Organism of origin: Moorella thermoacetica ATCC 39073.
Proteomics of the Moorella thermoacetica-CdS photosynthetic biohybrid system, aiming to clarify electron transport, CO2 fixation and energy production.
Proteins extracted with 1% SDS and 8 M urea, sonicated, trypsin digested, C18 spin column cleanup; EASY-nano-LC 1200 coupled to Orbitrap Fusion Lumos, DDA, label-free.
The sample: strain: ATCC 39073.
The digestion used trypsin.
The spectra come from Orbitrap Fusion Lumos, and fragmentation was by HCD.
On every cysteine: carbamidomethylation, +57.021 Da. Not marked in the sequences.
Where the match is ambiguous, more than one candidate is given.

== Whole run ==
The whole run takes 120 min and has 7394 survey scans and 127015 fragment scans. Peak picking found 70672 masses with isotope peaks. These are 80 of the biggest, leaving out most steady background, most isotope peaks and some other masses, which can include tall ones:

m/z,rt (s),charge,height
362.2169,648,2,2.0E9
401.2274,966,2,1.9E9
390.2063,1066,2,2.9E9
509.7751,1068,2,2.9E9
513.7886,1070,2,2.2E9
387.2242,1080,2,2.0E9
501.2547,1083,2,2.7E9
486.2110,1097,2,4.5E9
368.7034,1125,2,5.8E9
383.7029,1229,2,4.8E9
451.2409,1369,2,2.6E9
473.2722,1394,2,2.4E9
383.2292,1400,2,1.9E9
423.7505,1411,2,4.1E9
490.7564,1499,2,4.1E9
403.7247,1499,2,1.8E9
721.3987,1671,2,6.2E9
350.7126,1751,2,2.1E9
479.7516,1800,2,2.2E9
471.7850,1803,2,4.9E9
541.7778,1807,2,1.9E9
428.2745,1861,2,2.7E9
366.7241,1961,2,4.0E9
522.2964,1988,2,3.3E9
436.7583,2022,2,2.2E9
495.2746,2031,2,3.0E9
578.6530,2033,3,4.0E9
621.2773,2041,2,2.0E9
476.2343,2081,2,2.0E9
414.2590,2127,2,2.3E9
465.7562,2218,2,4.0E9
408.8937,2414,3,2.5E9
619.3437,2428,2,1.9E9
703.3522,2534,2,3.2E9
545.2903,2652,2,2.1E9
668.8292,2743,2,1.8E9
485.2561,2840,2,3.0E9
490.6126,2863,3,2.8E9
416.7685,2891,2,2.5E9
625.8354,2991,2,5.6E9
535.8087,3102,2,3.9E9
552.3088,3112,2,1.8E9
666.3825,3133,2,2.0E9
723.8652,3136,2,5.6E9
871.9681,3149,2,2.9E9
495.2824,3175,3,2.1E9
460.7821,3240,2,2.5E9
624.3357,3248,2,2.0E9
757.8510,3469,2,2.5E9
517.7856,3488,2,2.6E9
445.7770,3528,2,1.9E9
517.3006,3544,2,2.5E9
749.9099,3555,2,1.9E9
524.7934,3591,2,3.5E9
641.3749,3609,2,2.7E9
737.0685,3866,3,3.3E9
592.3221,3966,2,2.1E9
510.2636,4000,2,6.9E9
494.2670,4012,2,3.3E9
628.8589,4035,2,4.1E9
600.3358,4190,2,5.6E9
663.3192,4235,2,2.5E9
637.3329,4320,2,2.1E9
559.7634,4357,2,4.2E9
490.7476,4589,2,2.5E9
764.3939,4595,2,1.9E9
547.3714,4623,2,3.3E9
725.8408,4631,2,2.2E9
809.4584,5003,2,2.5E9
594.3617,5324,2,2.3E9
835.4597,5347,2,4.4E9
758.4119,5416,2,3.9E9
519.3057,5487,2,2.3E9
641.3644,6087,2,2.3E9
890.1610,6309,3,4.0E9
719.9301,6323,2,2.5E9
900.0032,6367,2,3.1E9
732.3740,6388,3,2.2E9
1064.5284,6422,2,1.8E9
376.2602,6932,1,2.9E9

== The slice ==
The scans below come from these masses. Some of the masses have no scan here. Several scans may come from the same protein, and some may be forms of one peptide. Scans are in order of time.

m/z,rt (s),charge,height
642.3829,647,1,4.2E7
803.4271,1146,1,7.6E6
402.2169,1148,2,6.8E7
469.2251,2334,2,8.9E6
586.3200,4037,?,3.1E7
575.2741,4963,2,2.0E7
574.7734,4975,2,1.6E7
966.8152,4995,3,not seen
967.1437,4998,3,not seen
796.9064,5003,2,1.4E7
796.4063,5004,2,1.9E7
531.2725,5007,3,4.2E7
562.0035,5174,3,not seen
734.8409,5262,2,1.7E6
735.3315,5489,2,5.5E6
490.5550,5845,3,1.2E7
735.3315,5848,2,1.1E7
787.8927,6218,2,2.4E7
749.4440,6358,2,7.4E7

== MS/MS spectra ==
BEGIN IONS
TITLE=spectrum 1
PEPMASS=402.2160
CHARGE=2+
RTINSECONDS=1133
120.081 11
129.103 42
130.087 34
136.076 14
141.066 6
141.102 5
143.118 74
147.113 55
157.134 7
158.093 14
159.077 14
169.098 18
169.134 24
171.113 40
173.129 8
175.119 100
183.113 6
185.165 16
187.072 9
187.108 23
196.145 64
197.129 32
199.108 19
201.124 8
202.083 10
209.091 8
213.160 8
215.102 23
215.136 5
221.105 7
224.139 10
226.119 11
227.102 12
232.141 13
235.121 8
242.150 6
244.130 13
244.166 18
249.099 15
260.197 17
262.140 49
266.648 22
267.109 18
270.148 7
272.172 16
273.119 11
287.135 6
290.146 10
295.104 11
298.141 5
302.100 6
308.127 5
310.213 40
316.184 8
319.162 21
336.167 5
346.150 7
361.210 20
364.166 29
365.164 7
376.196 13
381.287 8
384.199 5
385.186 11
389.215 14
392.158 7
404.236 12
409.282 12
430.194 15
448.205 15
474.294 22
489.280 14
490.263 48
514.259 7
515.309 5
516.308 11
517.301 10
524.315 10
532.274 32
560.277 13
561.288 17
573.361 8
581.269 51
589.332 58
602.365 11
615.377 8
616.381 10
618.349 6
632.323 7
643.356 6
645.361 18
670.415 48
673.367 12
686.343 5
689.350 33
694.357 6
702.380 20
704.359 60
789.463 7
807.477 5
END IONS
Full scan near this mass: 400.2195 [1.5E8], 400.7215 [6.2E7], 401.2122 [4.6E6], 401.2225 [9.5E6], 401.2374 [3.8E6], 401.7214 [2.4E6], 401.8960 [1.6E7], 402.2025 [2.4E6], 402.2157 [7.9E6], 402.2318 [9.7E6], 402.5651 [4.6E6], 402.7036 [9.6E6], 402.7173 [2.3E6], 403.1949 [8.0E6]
Explained peaks: 175.119 = y1; 290.146 = y2; 389.215 = y3; 490.263 = y4; 589.332 = y5; 704.359 = y6; 215.102 = b2; 158.093 = y1-NH3; 273.119 = y2-NH3; 686.343 = y6-H2O; 187.108 = a2
Sequences that fit:
- VDVTVDR (confidence 99%)
Likely also present: VAPEHPVLVDK, charge 3, m/z 401.90; its peaks: 147.113 = y1; 171.113 = b2; 262.140 = y2; 361.210 = y3; 474.294 = y4; 573.361 = y5; 670.415 = y6; 807.477 = y7

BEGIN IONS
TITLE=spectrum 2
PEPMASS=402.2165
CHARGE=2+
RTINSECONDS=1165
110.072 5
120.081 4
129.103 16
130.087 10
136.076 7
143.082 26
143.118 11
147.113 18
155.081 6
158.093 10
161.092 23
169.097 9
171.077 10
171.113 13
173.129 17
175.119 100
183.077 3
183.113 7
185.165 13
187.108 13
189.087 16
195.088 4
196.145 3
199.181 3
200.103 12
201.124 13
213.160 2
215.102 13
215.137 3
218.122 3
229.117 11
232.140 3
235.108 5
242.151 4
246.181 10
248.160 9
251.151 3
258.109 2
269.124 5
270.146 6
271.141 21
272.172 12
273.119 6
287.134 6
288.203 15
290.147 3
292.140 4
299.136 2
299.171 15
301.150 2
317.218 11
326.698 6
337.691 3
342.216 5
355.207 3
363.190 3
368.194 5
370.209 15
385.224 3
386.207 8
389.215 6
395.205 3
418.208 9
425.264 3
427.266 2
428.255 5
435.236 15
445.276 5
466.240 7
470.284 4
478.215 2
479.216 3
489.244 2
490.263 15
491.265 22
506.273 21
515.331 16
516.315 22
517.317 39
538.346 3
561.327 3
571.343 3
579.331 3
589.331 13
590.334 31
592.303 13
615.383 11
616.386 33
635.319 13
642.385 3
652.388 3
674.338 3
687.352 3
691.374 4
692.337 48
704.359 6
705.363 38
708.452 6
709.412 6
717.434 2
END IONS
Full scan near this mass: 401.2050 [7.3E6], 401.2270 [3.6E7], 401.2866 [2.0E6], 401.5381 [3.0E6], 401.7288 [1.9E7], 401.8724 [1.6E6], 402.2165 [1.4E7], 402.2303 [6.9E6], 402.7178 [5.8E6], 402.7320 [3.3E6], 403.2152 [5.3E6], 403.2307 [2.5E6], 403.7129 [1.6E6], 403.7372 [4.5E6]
The same precursor as scan 1. The peaks in common include that scan's b2, y1, y2, y3, y4, y5 and y6.
Explained peaks: 175.119 = y1; 290.147 = y2; 389.215 = y3; 490.263 = y4; 589.331 = y5; 704.359 = y6; 215.102 = b2; 158.093 = y1-NH3; 273.119 = y2-NH3; 187.108 = a2
Sequences that fit:
- VDVTVDR (confidence 99%)
Likely also present: LGEAPYR, charge 2, m/z 403.21; its peaks: 171.113 = b2; 435.236 = y3; 506.273 = y4; 635.319 = y5; 692.337 = y6

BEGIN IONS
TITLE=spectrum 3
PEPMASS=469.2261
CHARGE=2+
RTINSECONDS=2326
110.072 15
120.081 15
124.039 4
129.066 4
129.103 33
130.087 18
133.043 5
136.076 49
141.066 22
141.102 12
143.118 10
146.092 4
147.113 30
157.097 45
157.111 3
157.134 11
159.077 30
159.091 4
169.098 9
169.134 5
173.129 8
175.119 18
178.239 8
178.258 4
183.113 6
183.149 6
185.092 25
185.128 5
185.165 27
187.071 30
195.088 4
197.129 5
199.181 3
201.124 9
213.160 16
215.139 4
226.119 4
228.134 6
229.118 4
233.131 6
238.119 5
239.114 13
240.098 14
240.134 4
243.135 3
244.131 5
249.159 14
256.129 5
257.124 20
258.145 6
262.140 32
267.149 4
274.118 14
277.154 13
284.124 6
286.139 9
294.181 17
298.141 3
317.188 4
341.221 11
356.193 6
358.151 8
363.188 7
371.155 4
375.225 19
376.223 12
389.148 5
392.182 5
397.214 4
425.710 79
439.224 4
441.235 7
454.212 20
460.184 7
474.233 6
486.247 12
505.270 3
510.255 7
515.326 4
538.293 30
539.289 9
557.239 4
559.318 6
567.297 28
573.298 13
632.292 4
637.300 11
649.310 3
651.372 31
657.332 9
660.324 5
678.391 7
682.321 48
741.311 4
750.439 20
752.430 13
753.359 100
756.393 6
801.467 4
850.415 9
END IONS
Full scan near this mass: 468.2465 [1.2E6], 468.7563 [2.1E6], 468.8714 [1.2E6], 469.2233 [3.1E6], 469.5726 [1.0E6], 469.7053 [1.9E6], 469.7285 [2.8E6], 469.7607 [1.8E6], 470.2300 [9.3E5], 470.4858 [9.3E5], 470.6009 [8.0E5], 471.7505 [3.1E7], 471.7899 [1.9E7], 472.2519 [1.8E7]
Explained peaks: 147.113 = y1; 294.181 = y2; 454.212 = y3; 567.297 = y4; 682.321 = y5; 753.359 = y6; 850.415 = y7; 425.710 = y7²⁺; 185.092 = b2; 256.129 = b3; 371.155 = b4; 129.103 = y1-H2O; 130.087 = y1-NH3; 277.154 = y2-NH3; 238.119 = b3-H2O; 157.097 = a2; 228.134 = a3; 284.124 = internal PAD; 389.148 = internal DLC; 460.184 = internal ADLC; 557.239 = internal PADLC; 120.081 = Imm-F; 133.043 = Imm-C(cam)
Sequences that fit:
- SPADLCFK (confidence 99%)

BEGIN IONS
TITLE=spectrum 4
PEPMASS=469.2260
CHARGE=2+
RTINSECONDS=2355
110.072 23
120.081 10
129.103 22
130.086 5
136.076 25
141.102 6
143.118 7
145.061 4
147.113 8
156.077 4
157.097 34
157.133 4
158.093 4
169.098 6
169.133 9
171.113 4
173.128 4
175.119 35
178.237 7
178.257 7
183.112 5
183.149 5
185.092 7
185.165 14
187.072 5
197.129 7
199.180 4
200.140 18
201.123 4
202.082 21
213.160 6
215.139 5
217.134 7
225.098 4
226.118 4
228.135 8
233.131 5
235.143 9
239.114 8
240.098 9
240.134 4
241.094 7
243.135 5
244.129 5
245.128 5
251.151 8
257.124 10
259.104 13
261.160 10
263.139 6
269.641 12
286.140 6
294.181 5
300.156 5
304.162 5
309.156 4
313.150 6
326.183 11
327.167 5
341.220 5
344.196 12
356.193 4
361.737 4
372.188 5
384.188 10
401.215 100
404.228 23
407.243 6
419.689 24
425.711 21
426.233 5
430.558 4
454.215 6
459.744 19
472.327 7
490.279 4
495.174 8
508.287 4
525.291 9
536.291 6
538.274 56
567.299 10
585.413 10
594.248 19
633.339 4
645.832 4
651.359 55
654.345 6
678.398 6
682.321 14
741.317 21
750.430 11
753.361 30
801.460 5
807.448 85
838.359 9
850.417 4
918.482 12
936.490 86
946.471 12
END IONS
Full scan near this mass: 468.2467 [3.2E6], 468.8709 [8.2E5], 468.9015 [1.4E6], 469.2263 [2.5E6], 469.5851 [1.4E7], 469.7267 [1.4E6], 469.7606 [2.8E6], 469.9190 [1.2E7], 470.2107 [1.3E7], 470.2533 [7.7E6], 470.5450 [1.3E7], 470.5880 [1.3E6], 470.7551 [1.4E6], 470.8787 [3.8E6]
Same precursor as scan 3 and at about the same time. Shared peaks include scan 3's y1, y2, y3, y4, y5, y6, y7 and y7²⁺.
Explained peaks: 147.113 = y1; 294.181 = y2; 454.215 = y3; 567.299 = y4; 682.321 = y5; 753.361 = y6; 850.417 = y7; 425.711 = y7²⁺; 185.092 = b2; 129.103 = y1-H2O; 130.086 = y1-NH3; 157.097 = a2; 228.135 = a3; 120.081 = Imm-F
Sequences that fit:
- SPADLCFK (confidence 90%)

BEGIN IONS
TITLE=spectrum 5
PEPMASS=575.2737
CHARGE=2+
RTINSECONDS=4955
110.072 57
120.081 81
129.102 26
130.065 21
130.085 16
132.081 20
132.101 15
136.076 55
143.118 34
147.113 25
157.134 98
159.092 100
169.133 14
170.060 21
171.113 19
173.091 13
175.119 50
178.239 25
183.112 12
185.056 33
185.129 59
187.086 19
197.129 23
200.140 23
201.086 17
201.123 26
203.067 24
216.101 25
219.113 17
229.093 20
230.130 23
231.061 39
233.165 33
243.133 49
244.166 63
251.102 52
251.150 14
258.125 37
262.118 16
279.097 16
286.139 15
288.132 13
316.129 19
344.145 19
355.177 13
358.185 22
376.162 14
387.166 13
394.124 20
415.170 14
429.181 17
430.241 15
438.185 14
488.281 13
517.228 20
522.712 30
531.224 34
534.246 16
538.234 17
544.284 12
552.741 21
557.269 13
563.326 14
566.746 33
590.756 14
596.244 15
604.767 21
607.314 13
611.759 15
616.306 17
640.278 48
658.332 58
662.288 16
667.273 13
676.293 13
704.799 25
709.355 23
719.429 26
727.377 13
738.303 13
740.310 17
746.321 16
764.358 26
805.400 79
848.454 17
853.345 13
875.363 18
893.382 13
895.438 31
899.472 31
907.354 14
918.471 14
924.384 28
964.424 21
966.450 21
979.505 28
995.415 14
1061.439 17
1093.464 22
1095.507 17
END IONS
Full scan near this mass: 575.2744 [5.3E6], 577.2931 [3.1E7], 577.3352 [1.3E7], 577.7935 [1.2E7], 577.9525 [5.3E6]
Explained peaks: 147.113 = y1; 244.166 = y2; 430.241 = y3; 544.284 = y4; 658.332 = y5; 805.400 = y6; 231.061 = b2; 344.145 = b3; 129.102 = y1-H2O; 130.085 = y1-NH3; 203.067 = a2; 376.162 = internal FNN; 415.170 = internal NNW; 120.081 = Imm-F; 159.092 = Imm-W
Sequences that fit:
- DDLFNNWPK picked at isotope +1 (confidence 99%)

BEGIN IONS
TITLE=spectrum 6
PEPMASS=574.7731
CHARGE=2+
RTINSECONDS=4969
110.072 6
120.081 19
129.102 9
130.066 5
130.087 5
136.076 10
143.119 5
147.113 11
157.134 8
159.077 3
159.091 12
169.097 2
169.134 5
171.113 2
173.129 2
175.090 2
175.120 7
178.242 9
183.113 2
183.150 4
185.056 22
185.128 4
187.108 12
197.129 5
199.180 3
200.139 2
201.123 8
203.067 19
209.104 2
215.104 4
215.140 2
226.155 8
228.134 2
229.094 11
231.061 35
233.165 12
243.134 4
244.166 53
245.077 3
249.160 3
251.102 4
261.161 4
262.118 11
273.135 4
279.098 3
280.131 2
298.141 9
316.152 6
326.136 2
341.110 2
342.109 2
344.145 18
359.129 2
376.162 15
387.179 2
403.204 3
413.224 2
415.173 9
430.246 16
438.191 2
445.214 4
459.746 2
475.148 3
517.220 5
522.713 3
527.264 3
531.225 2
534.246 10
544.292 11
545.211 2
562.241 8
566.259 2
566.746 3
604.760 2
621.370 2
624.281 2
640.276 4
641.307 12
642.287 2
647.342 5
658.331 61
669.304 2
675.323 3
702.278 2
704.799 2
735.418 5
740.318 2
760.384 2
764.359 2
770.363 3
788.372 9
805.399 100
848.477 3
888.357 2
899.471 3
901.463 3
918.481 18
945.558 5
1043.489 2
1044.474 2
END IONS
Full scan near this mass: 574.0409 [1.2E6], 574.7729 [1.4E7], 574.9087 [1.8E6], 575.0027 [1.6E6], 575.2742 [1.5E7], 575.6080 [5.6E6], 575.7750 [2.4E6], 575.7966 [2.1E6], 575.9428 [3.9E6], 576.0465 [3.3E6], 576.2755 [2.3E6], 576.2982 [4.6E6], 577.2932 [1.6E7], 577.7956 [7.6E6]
Explained peaks: 147.113 = y1; 244.166 = y2; 430.246 = y3; 544.292 = y4; 658.331 = y5; 805.399 = y6; 403.204 = y6²⁺; 918.481 = y7; 459.746 = y7²⁺; 231.061 = b2; 344.145 = b3; 129.102 = y1-H2O; 130.087 = y1-NH3; 226.155 = y2-H2O; 527.264 = y4-NH3; 641.307 = y5-NH3; 788.372 = y6-NH3; 901.463 = y7-NH3; 326.136 = b3-H2O; 702.278 = b6-NH3; 888.357 = b7-NH3; 203.067 = a2; 316.152 = a3; 566.259 = prec-NH3²⁺; 229.094 = internal NN; 233.165 = internal LF-CO; 261.161 = internal LF; 262.118 = internal FN; 376.162 = internal FNN; 415.173 = internal NNW; 562.241 = internal FNNW; 120.081 = Imm-F; 159.091 = Imm-W
Sequences that fit:
- DDLFNNWPK (confidence 99%)

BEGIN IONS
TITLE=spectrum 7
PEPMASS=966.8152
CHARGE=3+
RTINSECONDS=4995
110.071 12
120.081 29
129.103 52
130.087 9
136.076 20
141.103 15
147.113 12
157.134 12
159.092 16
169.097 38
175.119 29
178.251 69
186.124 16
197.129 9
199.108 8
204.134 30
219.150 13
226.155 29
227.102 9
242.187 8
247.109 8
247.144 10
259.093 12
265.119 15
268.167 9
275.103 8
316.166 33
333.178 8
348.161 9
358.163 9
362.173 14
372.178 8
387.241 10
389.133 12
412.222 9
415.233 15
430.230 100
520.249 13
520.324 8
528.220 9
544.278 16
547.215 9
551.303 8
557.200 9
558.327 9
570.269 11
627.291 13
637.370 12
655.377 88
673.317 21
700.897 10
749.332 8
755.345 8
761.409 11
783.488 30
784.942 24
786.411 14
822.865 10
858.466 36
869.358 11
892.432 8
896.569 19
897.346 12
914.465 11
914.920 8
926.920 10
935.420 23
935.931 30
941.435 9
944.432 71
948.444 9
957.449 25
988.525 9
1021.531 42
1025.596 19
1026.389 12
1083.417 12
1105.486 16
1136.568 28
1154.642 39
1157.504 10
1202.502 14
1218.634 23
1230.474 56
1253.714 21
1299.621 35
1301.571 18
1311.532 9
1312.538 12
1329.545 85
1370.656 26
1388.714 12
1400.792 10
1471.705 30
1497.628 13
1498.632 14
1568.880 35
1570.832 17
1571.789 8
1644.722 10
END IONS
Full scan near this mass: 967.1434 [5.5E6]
Explained peaks: 147.113 = y1; 204.134 = y2; 333.178 = y3; 430.230 = y4; 558.327 = y5; 655.377 = y6; 896.569 = y8; 1025.596 = y9; 1154.642 = y10; 1253.714 = y11; 1400.792 = y12; 700.897 = y12²⁺; 1568.880 = y14; 784.942 = y14²⁺; 389.133 = b4; 897.346 = b8; 1026.389 = b9; 1083.417 = b10; 1230.474 = b11; 1329.545 = b12; 1497.628 = b14; 749.332 = b14²⁺; 1644.722 = b15; 822.865 = b15²⁺; 129.103 = y1-H2O; 130.087 = y1-NH3; 186.124 = y2-H2O; 412.222 = y4-H2O; 637.370 = y6-H2O; 557.200 = b5-H2O; 1311.532 = b12-H2O; 1312.538 = b12-NH3; 869.358 = a8; 268.167 = internal VPA; 316.166 = internal PAF; 358.163 = internal VEE; 372.178 = internal EEL; 415.233 = internal FVPA; 544.278 = internal PAFVE; 673.317 = internal PAFVEE; 110.071 = Imm-H; 120.081 = Imm-F; 159.092 = Imm-W; 1498.632 = b14 isotope
Sequences that fit:
- GDDTWQGHEGFVPAFVEELKPKPEGK picked at isotope +1 (confidence 99%)

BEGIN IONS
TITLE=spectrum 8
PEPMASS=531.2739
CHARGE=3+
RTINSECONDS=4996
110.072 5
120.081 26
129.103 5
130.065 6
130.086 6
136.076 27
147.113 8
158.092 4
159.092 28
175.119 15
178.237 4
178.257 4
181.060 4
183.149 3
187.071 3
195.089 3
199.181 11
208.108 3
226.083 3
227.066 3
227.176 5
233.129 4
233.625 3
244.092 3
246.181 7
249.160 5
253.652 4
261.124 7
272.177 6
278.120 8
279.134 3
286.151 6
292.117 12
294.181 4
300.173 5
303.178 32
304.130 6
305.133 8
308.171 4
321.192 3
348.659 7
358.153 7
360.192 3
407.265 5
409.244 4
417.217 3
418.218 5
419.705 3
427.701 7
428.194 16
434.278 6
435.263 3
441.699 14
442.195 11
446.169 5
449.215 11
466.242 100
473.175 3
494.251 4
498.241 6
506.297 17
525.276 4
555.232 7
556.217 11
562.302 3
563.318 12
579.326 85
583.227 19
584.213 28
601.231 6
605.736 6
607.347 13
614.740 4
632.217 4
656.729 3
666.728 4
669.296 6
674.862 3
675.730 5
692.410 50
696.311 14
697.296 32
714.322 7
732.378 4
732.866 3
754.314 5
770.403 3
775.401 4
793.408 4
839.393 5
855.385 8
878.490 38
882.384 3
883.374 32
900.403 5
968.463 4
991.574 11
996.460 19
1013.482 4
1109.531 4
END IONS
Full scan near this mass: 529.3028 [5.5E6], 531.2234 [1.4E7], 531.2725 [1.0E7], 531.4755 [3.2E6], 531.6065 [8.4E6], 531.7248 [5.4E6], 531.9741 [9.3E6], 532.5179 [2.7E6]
Explained peaks: 175.119 = y1; 303.178 = y3; 466.242 = y4; 233.625 = y4²⁺; 579.326 = y5; 692.410 = y6; 878.490 = y7; 991.574 = y8; 674.862 = y11²⁺; 732.378 = y12²⁺; 244.092 = b2; 601.231 = b5; 714.322 = b6; 900.403 = b7; 1013.482 = b8; 158.092 = y1-NH3; 286.151 = y3-NH3; 449.215 = y4-NH3; 562.302 = y5-NH3; 226.083 = b2-H2O; 227.066 = b2-NH3; 446.169 = b4-H2O; 583.227 = b5-H2O; 584.213 = b5-NH3; 292.117 = b5-H2O²⁺; 696.311 = b6-H2O; 697.296 = b6-NH3; 348.659 = b6-H2O²⁺; 882.384 = b7-H2O; 883.374 = b7-NH3; 441.699 = b7-H2O²⁺; 442.195 = b7-NH3²⁺; 996.460 = b8-NH3; 498.241 = b8-H2O²⁺; 195.089 = internal GH; 199.181 = internal II-CO; 227.176 = internal II; 272.177 = internal LW-CO; 300.173 = internal LW; 308.171 = internal GHL; 358.153 = internal YGH; 473.175 = internal DYGH; 494.251 = internal GHLW; 110.072 = Imm-H; 136.076 = Imm-Y; 159.092 = Imm-W
Sequences that fit:
- QDYGHLWIIYGAR (confidence 99%)

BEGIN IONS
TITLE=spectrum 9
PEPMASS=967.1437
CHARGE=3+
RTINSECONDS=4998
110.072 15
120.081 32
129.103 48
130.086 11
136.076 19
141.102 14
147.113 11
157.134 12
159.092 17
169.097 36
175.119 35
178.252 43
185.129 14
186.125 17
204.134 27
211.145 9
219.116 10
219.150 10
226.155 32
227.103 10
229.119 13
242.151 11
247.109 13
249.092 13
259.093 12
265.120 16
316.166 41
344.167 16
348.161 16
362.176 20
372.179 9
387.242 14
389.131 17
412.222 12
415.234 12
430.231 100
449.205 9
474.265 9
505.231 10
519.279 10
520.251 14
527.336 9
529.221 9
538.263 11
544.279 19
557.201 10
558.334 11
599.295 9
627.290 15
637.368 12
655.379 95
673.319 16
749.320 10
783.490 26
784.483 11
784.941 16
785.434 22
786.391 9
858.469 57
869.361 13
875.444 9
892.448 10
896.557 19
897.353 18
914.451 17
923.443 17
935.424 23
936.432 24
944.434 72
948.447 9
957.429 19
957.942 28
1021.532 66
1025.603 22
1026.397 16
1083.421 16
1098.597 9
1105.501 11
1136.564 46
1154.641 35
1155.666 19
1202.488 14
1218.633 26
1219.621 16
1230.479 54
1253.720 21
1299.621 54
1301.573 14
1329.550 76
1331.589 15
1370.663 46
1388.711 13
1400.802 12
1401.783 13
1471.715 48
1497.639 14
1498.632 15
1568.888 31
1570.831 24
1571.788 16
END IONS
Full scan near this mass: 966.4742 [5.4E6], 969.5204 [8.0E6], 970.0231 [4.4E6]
Explained peaks: 147.113 = y1; 204.134 = y2; 430.231 = y4; 558.334 = y5; 655.379 = y6; 896.557 = y8; 1025.603 = y9; 1154.641 = y10; 1253.720 = y11; 1400.802 = y12; 1568.888 = y14; 784.941 = y14²⁺; 389.131 = b4; 897.353 = b8; 1026.397 = b9; 1083.421 = b10; 1230.479 = b11; 1329.550 = b12; 1497.639 = b14; 749.320 = b14²⁺; 129.103 = y1-H2O; 130.086 = y1-NH3; 186.125 = y2-H2O; 412.222 = y4-H2O; 637.368 = y6-H2O; 557.201 = b5-H2O; 869.361 = a8; 1202.488 = a11; 316.166 = internal PAF; 372.179 = internal EEL; 415.234 = internal FVPA; 505.231 = internal FVEE; 544.279 = internal PAFVE; 673.319 = internal PAFVEE; 110.072 = Imm-H; 120.081 = Imm-F; 159.092 = Imm-W; 1498.632 = b14 isotope
Sequences that fit:
- GDDTWQGHEGFVPAFVEELKPKPEGK picked at isotope +2 (confidence 99%)

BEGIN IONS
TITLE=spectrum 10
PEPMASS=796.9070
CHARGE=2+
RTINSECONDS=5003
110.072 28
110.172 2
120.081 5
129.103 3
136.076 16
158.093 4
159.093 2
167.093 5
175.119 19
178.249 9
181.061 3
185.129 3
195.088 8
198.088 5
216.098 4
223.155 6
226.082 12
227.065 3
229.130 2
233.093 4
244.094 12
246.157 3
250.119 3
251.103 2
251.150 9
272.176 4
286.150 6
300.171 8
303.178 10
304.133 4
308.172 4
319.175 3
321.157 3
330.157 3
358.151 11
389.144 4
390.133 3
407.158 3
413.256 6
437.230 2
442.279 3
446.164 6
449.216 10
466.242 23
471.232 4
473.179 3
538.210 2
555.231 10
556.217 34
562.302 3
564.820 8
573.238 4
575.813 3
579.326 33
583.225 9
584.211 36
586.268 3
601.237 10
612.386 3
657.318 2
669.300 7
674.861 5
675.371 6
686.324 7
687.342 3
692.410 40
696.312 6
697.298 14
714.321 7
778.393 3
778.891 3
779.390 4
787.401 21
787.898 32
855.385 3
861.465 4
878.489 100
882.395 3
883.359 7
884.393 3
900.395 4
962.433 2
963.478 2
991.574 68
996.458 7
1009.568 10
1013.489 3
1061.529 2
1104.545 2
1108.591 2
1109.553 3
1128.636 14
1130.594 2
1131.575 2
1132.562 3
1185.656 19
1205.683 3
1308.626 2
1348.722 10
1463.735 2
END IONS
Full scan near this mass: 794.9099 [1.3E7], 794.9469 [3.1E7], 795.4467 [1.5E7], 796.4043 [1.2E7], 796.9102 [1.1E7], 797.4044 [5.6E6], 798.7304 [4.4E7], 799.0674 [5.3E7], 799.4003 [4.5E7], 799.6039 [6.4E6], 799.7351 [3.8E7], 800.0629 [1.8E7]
Explained peaks: 175.119 = y1; 246.157 = y2; 303.178 = y3; 466.242 = y4; 579.326 = y5; 692.410 = y6; 878.489 = y7; 991.574 = y8; 1128.636 = y9; 564.820 = y9²⁺; 1185.656 = y10; 1348.722 = y11; 674.861 = y11²⁺; 1463.735 = y12; 244.094 = b2; 407.158 = b3; 601.237 = b5; 714.321 = b6; 900.395 = b7; 1013.489 = b8; 158.093 = y1-NH3; 229.130 = y2-NH3; 286.150 = y3-NH3; 449.216 = y4-NH3; 562.302 = y5-NH3; 861.465 = y7-NH3; 226.082 = b2-H2O; 227.065 = b2-NH3; 389.144 = b3-H2O; 390.133 = b3-NH3; 446.164 = b4-H2O; 583.225 = b5-H2O; 584.211 = b5-NH3; 696.312 = b6-H2O; 697.298 = b6-NH3; 882.395 = b7-H2O; 996.458 = b8-NH3; 1109.553 = b9-NH3; 216.098 = a2; 686.324 = a6; 787.401 = prec-H2O²⁺; 787.898 = prec-NH3²⁺; 167.093 = internal GH-CO; 195.088 = internal GH; 223.155 = internal HL-CO; 251.150 = internal HL; 272.176 = internal LW-CO; 300.171 = internal LW; 308.172 = internal GHL; 358.151 = internal YGH; 413.256 = internal LWI; 437.230 = internal HLW; 471.232 = internal YGHL; 473.179 = internal DYGH; 110.072 = Imm-H; 136.076 = Imm-Y; 159.093 = Imm-W
Sequences that fit:
- QDYGHLWIIYGAR picked at isotope +1 (confidence 99%)

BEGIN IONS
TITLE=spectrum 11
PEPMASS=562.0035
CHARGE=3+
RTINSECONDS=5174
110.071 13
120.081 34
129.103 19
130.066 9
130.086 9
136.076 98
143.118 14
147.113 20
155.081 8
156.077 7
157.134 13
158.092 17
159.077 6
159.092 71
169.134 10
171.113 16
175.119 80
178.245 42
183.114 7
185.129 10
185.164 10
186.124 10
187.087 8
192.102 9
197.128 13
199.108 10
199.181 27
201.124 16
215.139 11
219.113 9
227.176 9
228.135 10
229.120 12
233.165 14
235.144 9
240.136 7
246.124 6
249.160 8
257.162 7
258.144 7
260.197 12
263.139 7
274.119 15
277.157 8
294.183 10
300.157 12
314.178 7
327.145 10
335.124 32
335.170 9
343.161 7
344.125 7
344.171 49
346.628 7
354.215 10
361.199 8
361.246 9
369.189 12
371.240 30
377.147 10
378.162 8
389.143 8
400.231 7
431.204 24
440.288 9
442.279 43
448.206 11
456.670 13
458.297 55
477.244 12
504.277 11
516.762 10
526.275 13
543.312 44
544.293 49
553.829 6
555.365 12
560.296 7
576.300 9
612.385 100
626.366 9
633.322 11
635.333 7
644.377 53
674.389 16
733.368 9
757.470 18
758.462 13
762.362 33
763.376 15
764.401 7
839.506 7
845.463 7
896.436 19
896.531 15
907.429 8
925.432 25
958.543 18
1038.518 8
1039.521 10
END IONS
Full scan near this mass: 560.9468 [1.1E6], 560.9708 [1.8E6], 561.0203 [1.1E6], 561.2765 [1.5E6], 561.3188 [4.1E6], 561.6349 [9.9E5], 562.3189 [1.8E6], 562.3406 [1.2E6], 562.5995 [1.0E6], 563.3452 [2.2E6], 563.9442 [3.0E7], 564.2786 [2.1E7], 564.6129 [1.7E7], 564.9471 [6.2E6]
Explained peaks: 175.119 = y1; 371.240 = y3; 442.279 = y4; 555.365 = y5; 612.385 = y6; 839.506 = y9; 896.531 = y10; 186.124 = b2; 674.389 = b6; 958.543 = b10; 158.092 = y1-NH3; 257.162 = y2-NH3; 354.215 = y3-NH3; 199.108 = b4-NH3²⁺; 228.135 = internal IGG; 120.081 = Imm-F
Sequences that fit:
- GKDLLFIGGGIGLAPVR picked at isotope +1 (confidence 99%)

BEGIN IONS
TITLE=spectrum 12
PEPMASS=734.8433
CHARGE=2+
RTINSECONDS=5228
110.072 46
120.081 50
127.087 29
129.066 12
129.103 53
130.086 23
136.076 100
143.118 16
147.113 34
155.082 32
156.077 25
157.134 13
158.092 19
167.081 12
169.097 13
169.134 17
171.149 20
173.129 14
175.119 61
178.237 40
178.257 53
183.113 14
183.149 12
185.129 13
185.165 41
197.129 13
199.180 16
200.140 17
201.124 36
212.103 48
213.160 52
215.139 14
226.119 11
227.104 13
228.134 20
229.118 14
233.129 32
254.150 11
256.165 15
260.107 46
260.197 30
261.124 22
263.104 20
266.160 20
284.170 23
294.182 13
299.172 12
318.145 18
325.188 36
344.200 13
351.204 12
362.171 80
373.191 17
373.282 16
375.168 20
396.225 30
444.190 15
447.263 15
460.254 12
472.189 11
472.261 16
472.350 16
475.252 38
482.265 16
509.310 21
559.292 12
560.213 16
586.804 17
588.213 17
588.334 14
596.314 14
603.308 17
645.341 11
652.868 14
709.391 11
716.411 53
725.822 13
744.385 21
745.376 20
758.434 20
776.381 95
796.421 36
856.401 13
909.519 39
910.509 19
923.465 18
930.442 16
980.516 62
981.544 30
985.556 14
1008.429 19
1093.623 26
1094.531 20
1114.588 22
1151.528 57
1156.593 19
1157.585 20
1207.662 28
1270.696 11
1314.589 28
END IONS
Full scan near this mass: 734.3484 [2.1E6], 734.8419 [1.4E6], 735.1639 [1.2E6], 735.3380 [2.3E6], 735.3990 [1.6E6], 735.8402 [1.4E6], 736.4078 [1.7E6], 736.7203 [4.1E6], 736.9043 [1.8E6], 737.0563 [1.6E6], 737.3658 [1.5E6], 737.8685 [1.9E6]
Explained peaks: 175.119 = y1; 776.381 = y6; 923.465 = y7; 1094.531 = y9; 1151.528 = y10; 1314.589 = y11; 155.082 = b2; 318.145 = b3; 375.168 = b4; 158.092 = y1-NH3; 472.189 = b5-NH3; 127.087 = a2; 725.822 = prec-H2O²⁺; 120.081 = Imm-F; 136.076 = Imm-Y
Sequences that fit:
- GPYGNGFPLEMMR (confidence 98%)

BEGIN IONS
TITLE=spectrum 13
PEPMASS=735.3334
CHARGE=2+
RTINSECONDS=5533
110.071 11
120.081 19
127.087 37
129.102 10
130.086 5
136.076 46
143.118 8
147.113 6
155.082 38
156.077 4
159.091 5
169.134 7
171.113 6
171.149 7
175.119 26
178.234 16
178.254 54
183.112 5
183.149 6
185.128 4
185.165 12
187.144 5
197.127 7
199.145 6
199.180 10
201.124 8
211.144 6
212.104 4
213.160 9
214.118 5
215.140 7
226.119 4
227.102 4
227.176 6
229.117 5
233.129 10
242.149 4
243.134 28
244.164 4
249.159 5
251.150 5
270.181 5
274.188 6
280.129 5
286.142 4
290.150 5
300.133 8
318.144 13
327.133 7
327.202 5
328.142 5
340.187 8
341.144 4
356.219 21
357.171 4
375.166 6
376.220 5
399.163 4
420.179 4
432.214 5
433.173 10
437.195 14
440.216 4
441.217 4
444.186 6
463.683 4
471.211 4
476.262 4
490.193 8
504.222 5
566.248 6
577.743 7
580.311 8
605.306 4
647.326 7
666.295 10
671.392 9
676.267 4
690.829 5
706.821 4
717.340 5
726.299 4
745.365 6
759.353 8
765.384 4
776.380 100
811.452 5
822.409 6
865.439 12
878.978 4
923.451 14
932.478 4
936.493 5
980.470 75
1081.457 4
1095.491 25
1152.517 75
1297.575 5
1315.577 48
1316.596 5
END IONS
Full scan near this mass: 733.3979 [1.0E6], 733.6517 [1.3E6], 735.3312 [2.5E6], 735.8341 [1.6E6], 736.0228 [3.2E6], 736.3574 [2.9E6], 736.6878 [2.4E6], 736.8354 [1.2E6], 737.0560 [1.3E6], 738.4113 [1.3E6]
Against scan 12, the neutral mass is about 0.98 Da heavier. The peaks in common include scan 12's b2, b3, b4, y1, y6 and y7. Shifted by that mass: scan 12's y9 to 1095.491, y10 to 1152.517, y11 to 1315.577.
Explained peaks: 175.119 = y1; 566.248 = y4; 776.380 = y6; 923.451 = y7; 980.470 = y8; 1095.491 = y9; 1152.517 = y10; 1315.577 = y11; 706.821 = y12²⁺; 155.082 = b2; 318.144 = b3; 375.166 = b4; 490.193 = b5; 759.353 = y6-NH3; 1297.575 = y11-H2O; 300.133 = b3-H2O; 676.267 = b7-H2O; 127.087 = a2; 290.150 = a3; 183.149 = internal PL-CO; 211.144 = internal PL; 215.140 = internal LE-CO; 243.134 = internal LE; 340.187 = internal PLE; 433.173 = internal PYGN(deam); 120.081 = Imm-F; 136.076 = Imm-Y
Sequences that fit:
- GPYGN(deam)GFPLEMMR (confidence 99%)

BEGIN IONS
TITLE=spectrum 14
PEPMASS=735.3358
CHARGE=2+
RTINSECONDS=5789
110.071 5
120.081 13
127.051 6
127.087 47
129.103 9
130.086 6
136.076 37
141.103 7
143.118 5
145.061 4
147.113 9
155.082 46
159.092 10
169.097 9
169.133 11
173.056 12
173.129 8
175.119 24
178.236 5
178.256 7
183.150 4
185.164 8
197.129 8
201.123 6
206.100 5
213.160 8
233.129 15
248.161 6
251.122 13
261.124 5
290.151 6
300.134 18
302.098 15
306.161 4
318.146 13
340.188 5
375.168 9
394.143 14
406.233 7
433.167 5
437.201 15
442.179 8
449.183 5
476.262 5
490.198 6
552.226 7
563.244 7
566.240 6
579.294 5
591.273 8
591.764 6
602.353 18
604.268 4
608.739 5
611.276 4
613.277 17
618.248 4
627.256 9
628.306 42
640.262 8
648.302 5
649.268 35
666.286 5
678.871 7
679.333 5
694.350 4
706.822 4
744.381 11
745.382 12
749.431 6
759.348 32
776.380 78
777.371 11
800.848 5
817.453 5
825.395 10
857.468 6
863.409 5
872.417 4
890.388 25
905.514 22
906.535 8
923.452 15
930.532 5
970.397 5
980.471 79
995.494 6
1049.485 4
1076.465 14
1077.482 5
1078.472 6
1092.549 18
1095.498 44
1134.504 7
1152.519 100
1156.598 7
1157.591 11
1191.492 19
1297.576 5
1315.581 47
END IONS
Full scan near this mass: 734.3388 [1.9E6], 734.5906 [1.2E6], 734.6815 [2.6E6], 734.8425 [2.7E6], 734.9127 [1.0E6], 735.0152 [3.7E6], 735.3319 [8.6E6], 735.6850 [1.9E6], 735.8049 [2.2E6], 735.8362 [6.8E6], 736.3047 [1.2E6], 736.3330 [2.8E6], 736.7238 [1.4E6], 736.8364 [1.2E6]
The same precursor as scan 13, but 4 min later. Shared peaks include scan 13's y4, y6, y7, y8, y9, y10, y11 and y12²⁺.
Explained peaks: 175.119 = y1; 306.161 = y2; 437.201 = y3; 566.240 = y4; 679.333 = y5; 776.380 = y6; 923.452 = y7; 980.471 = y8; 1095.498 = y9; 1152.519 = y10; 1315.581 = y11; 706.822 = y12²⁺; 155.082 = b2; 318.146 = b3; 375.168 = b4; 490.198 = b5; 759.348 = y6-NH3; 1077.482 = y9-H2O; 1078.472 = y9-NH3; 1134.504 = y10-H2O; 1297.576 = y11-H2O; 300.134 = b3-H2O; 127.087 = a2; 290.151 = a3; 145.061 = internal GN(deam)-CO; 173.056 = internal GN(deam); 233.129 = internal PY-CO; 261.124 = internal PY; 340.188 = internal PLE; 120.081 = Imm-F; 136.076 = Imm-Y
Sequences that fit:
- GPYGN(deam)GFPLEMMR (confidence 99%)

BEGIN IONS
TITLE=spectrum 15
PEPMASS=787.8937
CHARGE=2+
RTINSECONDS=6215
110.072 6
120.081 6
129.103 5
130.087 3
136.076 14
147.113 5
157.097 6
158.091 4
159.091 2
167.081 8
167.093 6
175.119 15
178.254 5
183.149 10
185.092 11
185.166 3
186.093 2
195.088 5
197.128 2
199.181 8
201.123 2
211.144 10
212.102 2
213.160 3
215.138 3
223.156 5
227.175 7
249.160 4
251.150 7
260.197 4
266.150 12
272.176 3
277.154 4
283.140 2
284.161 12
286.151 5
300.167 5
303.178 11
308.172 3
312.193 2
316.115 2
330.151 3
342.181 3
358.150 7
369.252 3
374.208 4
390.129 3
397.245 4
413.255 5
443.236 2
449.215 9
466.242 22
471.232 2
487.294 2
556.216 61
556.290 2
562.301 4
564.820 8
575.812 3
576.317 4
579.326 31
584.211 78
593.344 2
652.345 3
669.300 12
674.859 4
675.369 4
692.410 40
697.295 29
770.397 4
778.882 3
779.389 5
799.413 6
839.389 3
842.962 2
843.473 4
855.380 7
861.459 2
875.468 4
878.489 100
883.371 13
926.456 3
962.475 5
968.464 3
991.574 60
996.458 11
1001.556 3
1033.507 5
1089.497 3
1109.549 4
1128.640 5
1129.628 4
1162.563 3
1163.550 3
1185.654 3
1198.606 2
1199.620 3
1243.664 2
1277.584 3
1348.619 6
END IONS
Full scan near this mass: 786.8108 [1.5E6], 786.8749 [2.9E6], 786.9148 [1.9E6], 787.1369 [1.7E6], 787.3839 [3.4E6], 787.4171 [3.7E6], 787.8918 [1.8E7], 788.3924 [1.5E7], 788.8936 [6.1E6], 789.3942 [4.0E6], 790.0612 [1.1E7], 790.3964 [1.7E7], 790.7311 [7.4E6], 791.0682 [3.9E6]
Compared with scan 8, this peptide measures about 17.03 Da lighter. The peaks in common include scan 8's y1, y3, y4, y5, y6, y7, y8 and y11²⁺. Moved by the same mass: scan 8's b5 to 584.211, b6 to 697.295, b7 to 883.371, b8 to 996.458.
Explained peaks: 175.119 = y1; 303.178 = y3; 466.242 = y4; 579.326 = y5; 692.410 = y6; 878.489 = y7; 991.574 = y8; 1128.640 = y9; 564.820 = y9²⁺; 1185.654 = y10; 674.859 = y11²⁺; 390.129 = b3; 584.211 = b5; 697.295 = b6; 883.371 = b7; 996.458 = b8; 1109.549 = b9; 158.091 = y1-NH3; 286.151 = y3-NH3; 449.215 = y4-NH3; 562.301 = y5-NH3; 861.459 = y7-NH3; 556.216 = a5; 669.300 = a6; 855.380 = a7; 968.464 = a8; 778.882 = prec-H2O²⁺; 167.093 = internal GH-CO; 195.088 = internal GH; 199.181 = internal II-CO; 223.156 = internal HL-CO; 227.175 = internal II; 249.160 = internal IY-CO; 251.150 = internal HL; 277.154 = internal IY; 308.172 = internal GHL; 358.150 = internal YGH; 413.255 = internal LWI; 471.232 = internal YGHL; 576.317 = internal WIIY; 110.072 = Imm-H; 136.076 = Imm-Y; 159.091 = Imm-W; 779.389 = prec-H2O²⁺ isotope
Sequences that fit:
- (pyro)-QDYGHLWIIYGAR (confidence 99%)

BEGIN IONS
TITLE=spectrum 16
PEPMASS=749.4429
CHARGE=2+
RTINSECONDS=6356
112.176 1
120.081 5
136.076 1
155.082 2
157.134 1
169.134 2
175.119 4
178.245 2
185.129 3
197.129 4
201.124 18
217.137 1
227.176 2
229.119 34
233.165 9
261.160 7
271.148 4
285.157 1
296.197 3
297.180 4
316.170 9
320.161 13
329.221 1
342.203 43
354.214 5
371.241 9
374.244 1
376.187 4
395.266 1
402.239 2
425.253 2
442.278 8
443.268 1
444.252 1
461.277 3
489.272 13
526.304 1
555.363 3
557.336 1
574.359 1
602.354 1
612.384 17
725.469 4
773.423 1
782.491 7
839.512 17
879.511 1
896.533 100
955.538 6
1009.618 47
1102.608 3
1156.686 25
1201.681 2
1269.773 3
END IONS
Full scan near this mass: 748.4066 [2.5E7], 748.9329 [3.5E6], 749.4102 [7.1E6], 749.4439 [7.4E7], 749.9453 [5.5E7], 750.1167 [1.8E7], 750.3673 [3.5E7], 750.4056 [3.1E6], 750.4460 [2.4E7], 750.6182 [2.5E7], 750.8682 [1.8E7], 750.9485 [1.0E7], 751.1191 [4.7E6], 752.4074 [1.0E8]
Explained peaks: 175.119 = y1; 371.241 = y3; 442.278 = y4; 555.363 = y5; 612.384 = y6; 725.469 = y7; 782.491 = y8; 839.512 = y9; 896.533 = y10; 1009.618 = y11; 1156.686 = y12; 1269.773 = y13; 229.119 = b2; 342.203 = b3; 489.272 = b4; 602.354 = b5; 773.423 = b8; 354.214 = y3-NH3; 425.253 = y4-NH3; 879.511 = y10-NH3; 201.124 = a2; 461.277 = a4; 574.359 = a5; 157.134 = internal LA-CO; 169.134 = internal PV-CO; 185.129 = internal LA; 197.129 = internal PV; 227.176 = internal LL; 233.165 = internal LF-CO; 261.160 = internal LF; 285.157 = internal IGGG; 374.244 = internal LLF; 120.081 = Imm-F
Sequences that fit:
- DLLFIGGGIGLAPVR (confidence 99%)

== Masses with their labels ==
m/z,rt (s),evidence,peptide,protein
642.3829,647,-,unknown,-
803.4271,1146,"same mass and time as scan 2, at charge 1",VDVTVDR,Oxidoreductase FAD/NAD(P)-binding protein (Q2RKA6)
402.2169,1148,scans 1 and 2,VDVTVDR,Oxidoreductase FAD/NAD(P)-binding protein (Q2RKA6)
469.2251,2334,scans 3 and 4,SPADLCFK,Oxidoreductase FAD/NAD(P)-binding protein (Q2RKA6)
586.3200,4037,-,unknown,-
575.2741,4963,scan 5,DDLFNNWPK picked at isotope +1,Oxidoreductase FAD/NAD(P)-binding protein (Q2RKA6)
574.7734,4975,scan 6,DDLFNNWPK,Oxidoreductase FAD/NAD(P)-binding protein (Q2RKA6)
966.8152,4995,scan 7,GDDTWQGHEGFVPAFVEELKPKPEGK picked at isotope +1,Oxidoreductase FAD/NAD(P)-binding protein (Q2RKA6)
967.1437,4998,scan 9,GDDTWQGHEGFVPAFVEELKPKPEGK picked at isotope +2,Oxidoreductase FAD/NAD(P)-binding protein (Q2RKA6)
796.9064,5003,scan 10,QDYGHLWIIYGAR picked at isotope +1,Oxidoreductase FAD/NAD(P)-binding protein (Q2RKA6)
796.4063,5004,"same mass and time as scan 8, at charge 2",QDYGHLWIIYGAR,Oxidoreductase FAD/NAD(P)-binding protein (Q2RKA6)
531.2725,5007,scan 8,QDYGHLWIIYGAR,Oxidoreductase FAD/NAD(P)-binding protein (Q2RKA6)
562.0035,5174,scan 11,GKDLLFIGGGIGLAPVR picked at isotope +1,Oxidoreductase FAD/NAD(P)-binding protein (Q2RKA6)
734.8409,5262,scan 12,GPYGNGFPLEMMR,Oxidoreductase FAD/NAD(P)-binding protein (Q2RKA6)
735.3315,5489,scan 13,GPYGN(deam)GFPLEMMR,Oxidoreductase FAD/NAD(P)-binding protein (Q2RKA6)
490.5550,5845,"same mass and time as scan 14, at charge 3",GPYGN(deam)GFPLEMMR,Oxidoreductase FAD/NAD(P)-binding protein (Q2RKA6)
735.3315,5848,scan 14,GPYGN(deam)GFPLEMMR,Oxidoreductase FAD/NAD(P)-binding protein (Q2RKA6)
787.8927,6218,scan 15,(pyro)-QDYGHLWIIYGAR,Oxidoreductase FAD/NAD(P)-binding protein (Q2RKA6)
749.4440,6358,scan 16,DLLFIGGGIGLAPVR,Oxidoreductase FAD/NAD(P)-binding protein (Q2RKA6)

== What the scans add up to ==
- Scans 1, 2, 3, 4, 5, 6, 7, 8, 9, 10, 11, 12, 13, 14, 15 and 16: 8 peptides of Oxidoreductase FAD/NAD(P)-binding protein (Moth_0816, Q2RKA6). These scans cover residues 97-126, 137-166 and 172-204 of its 276 residues.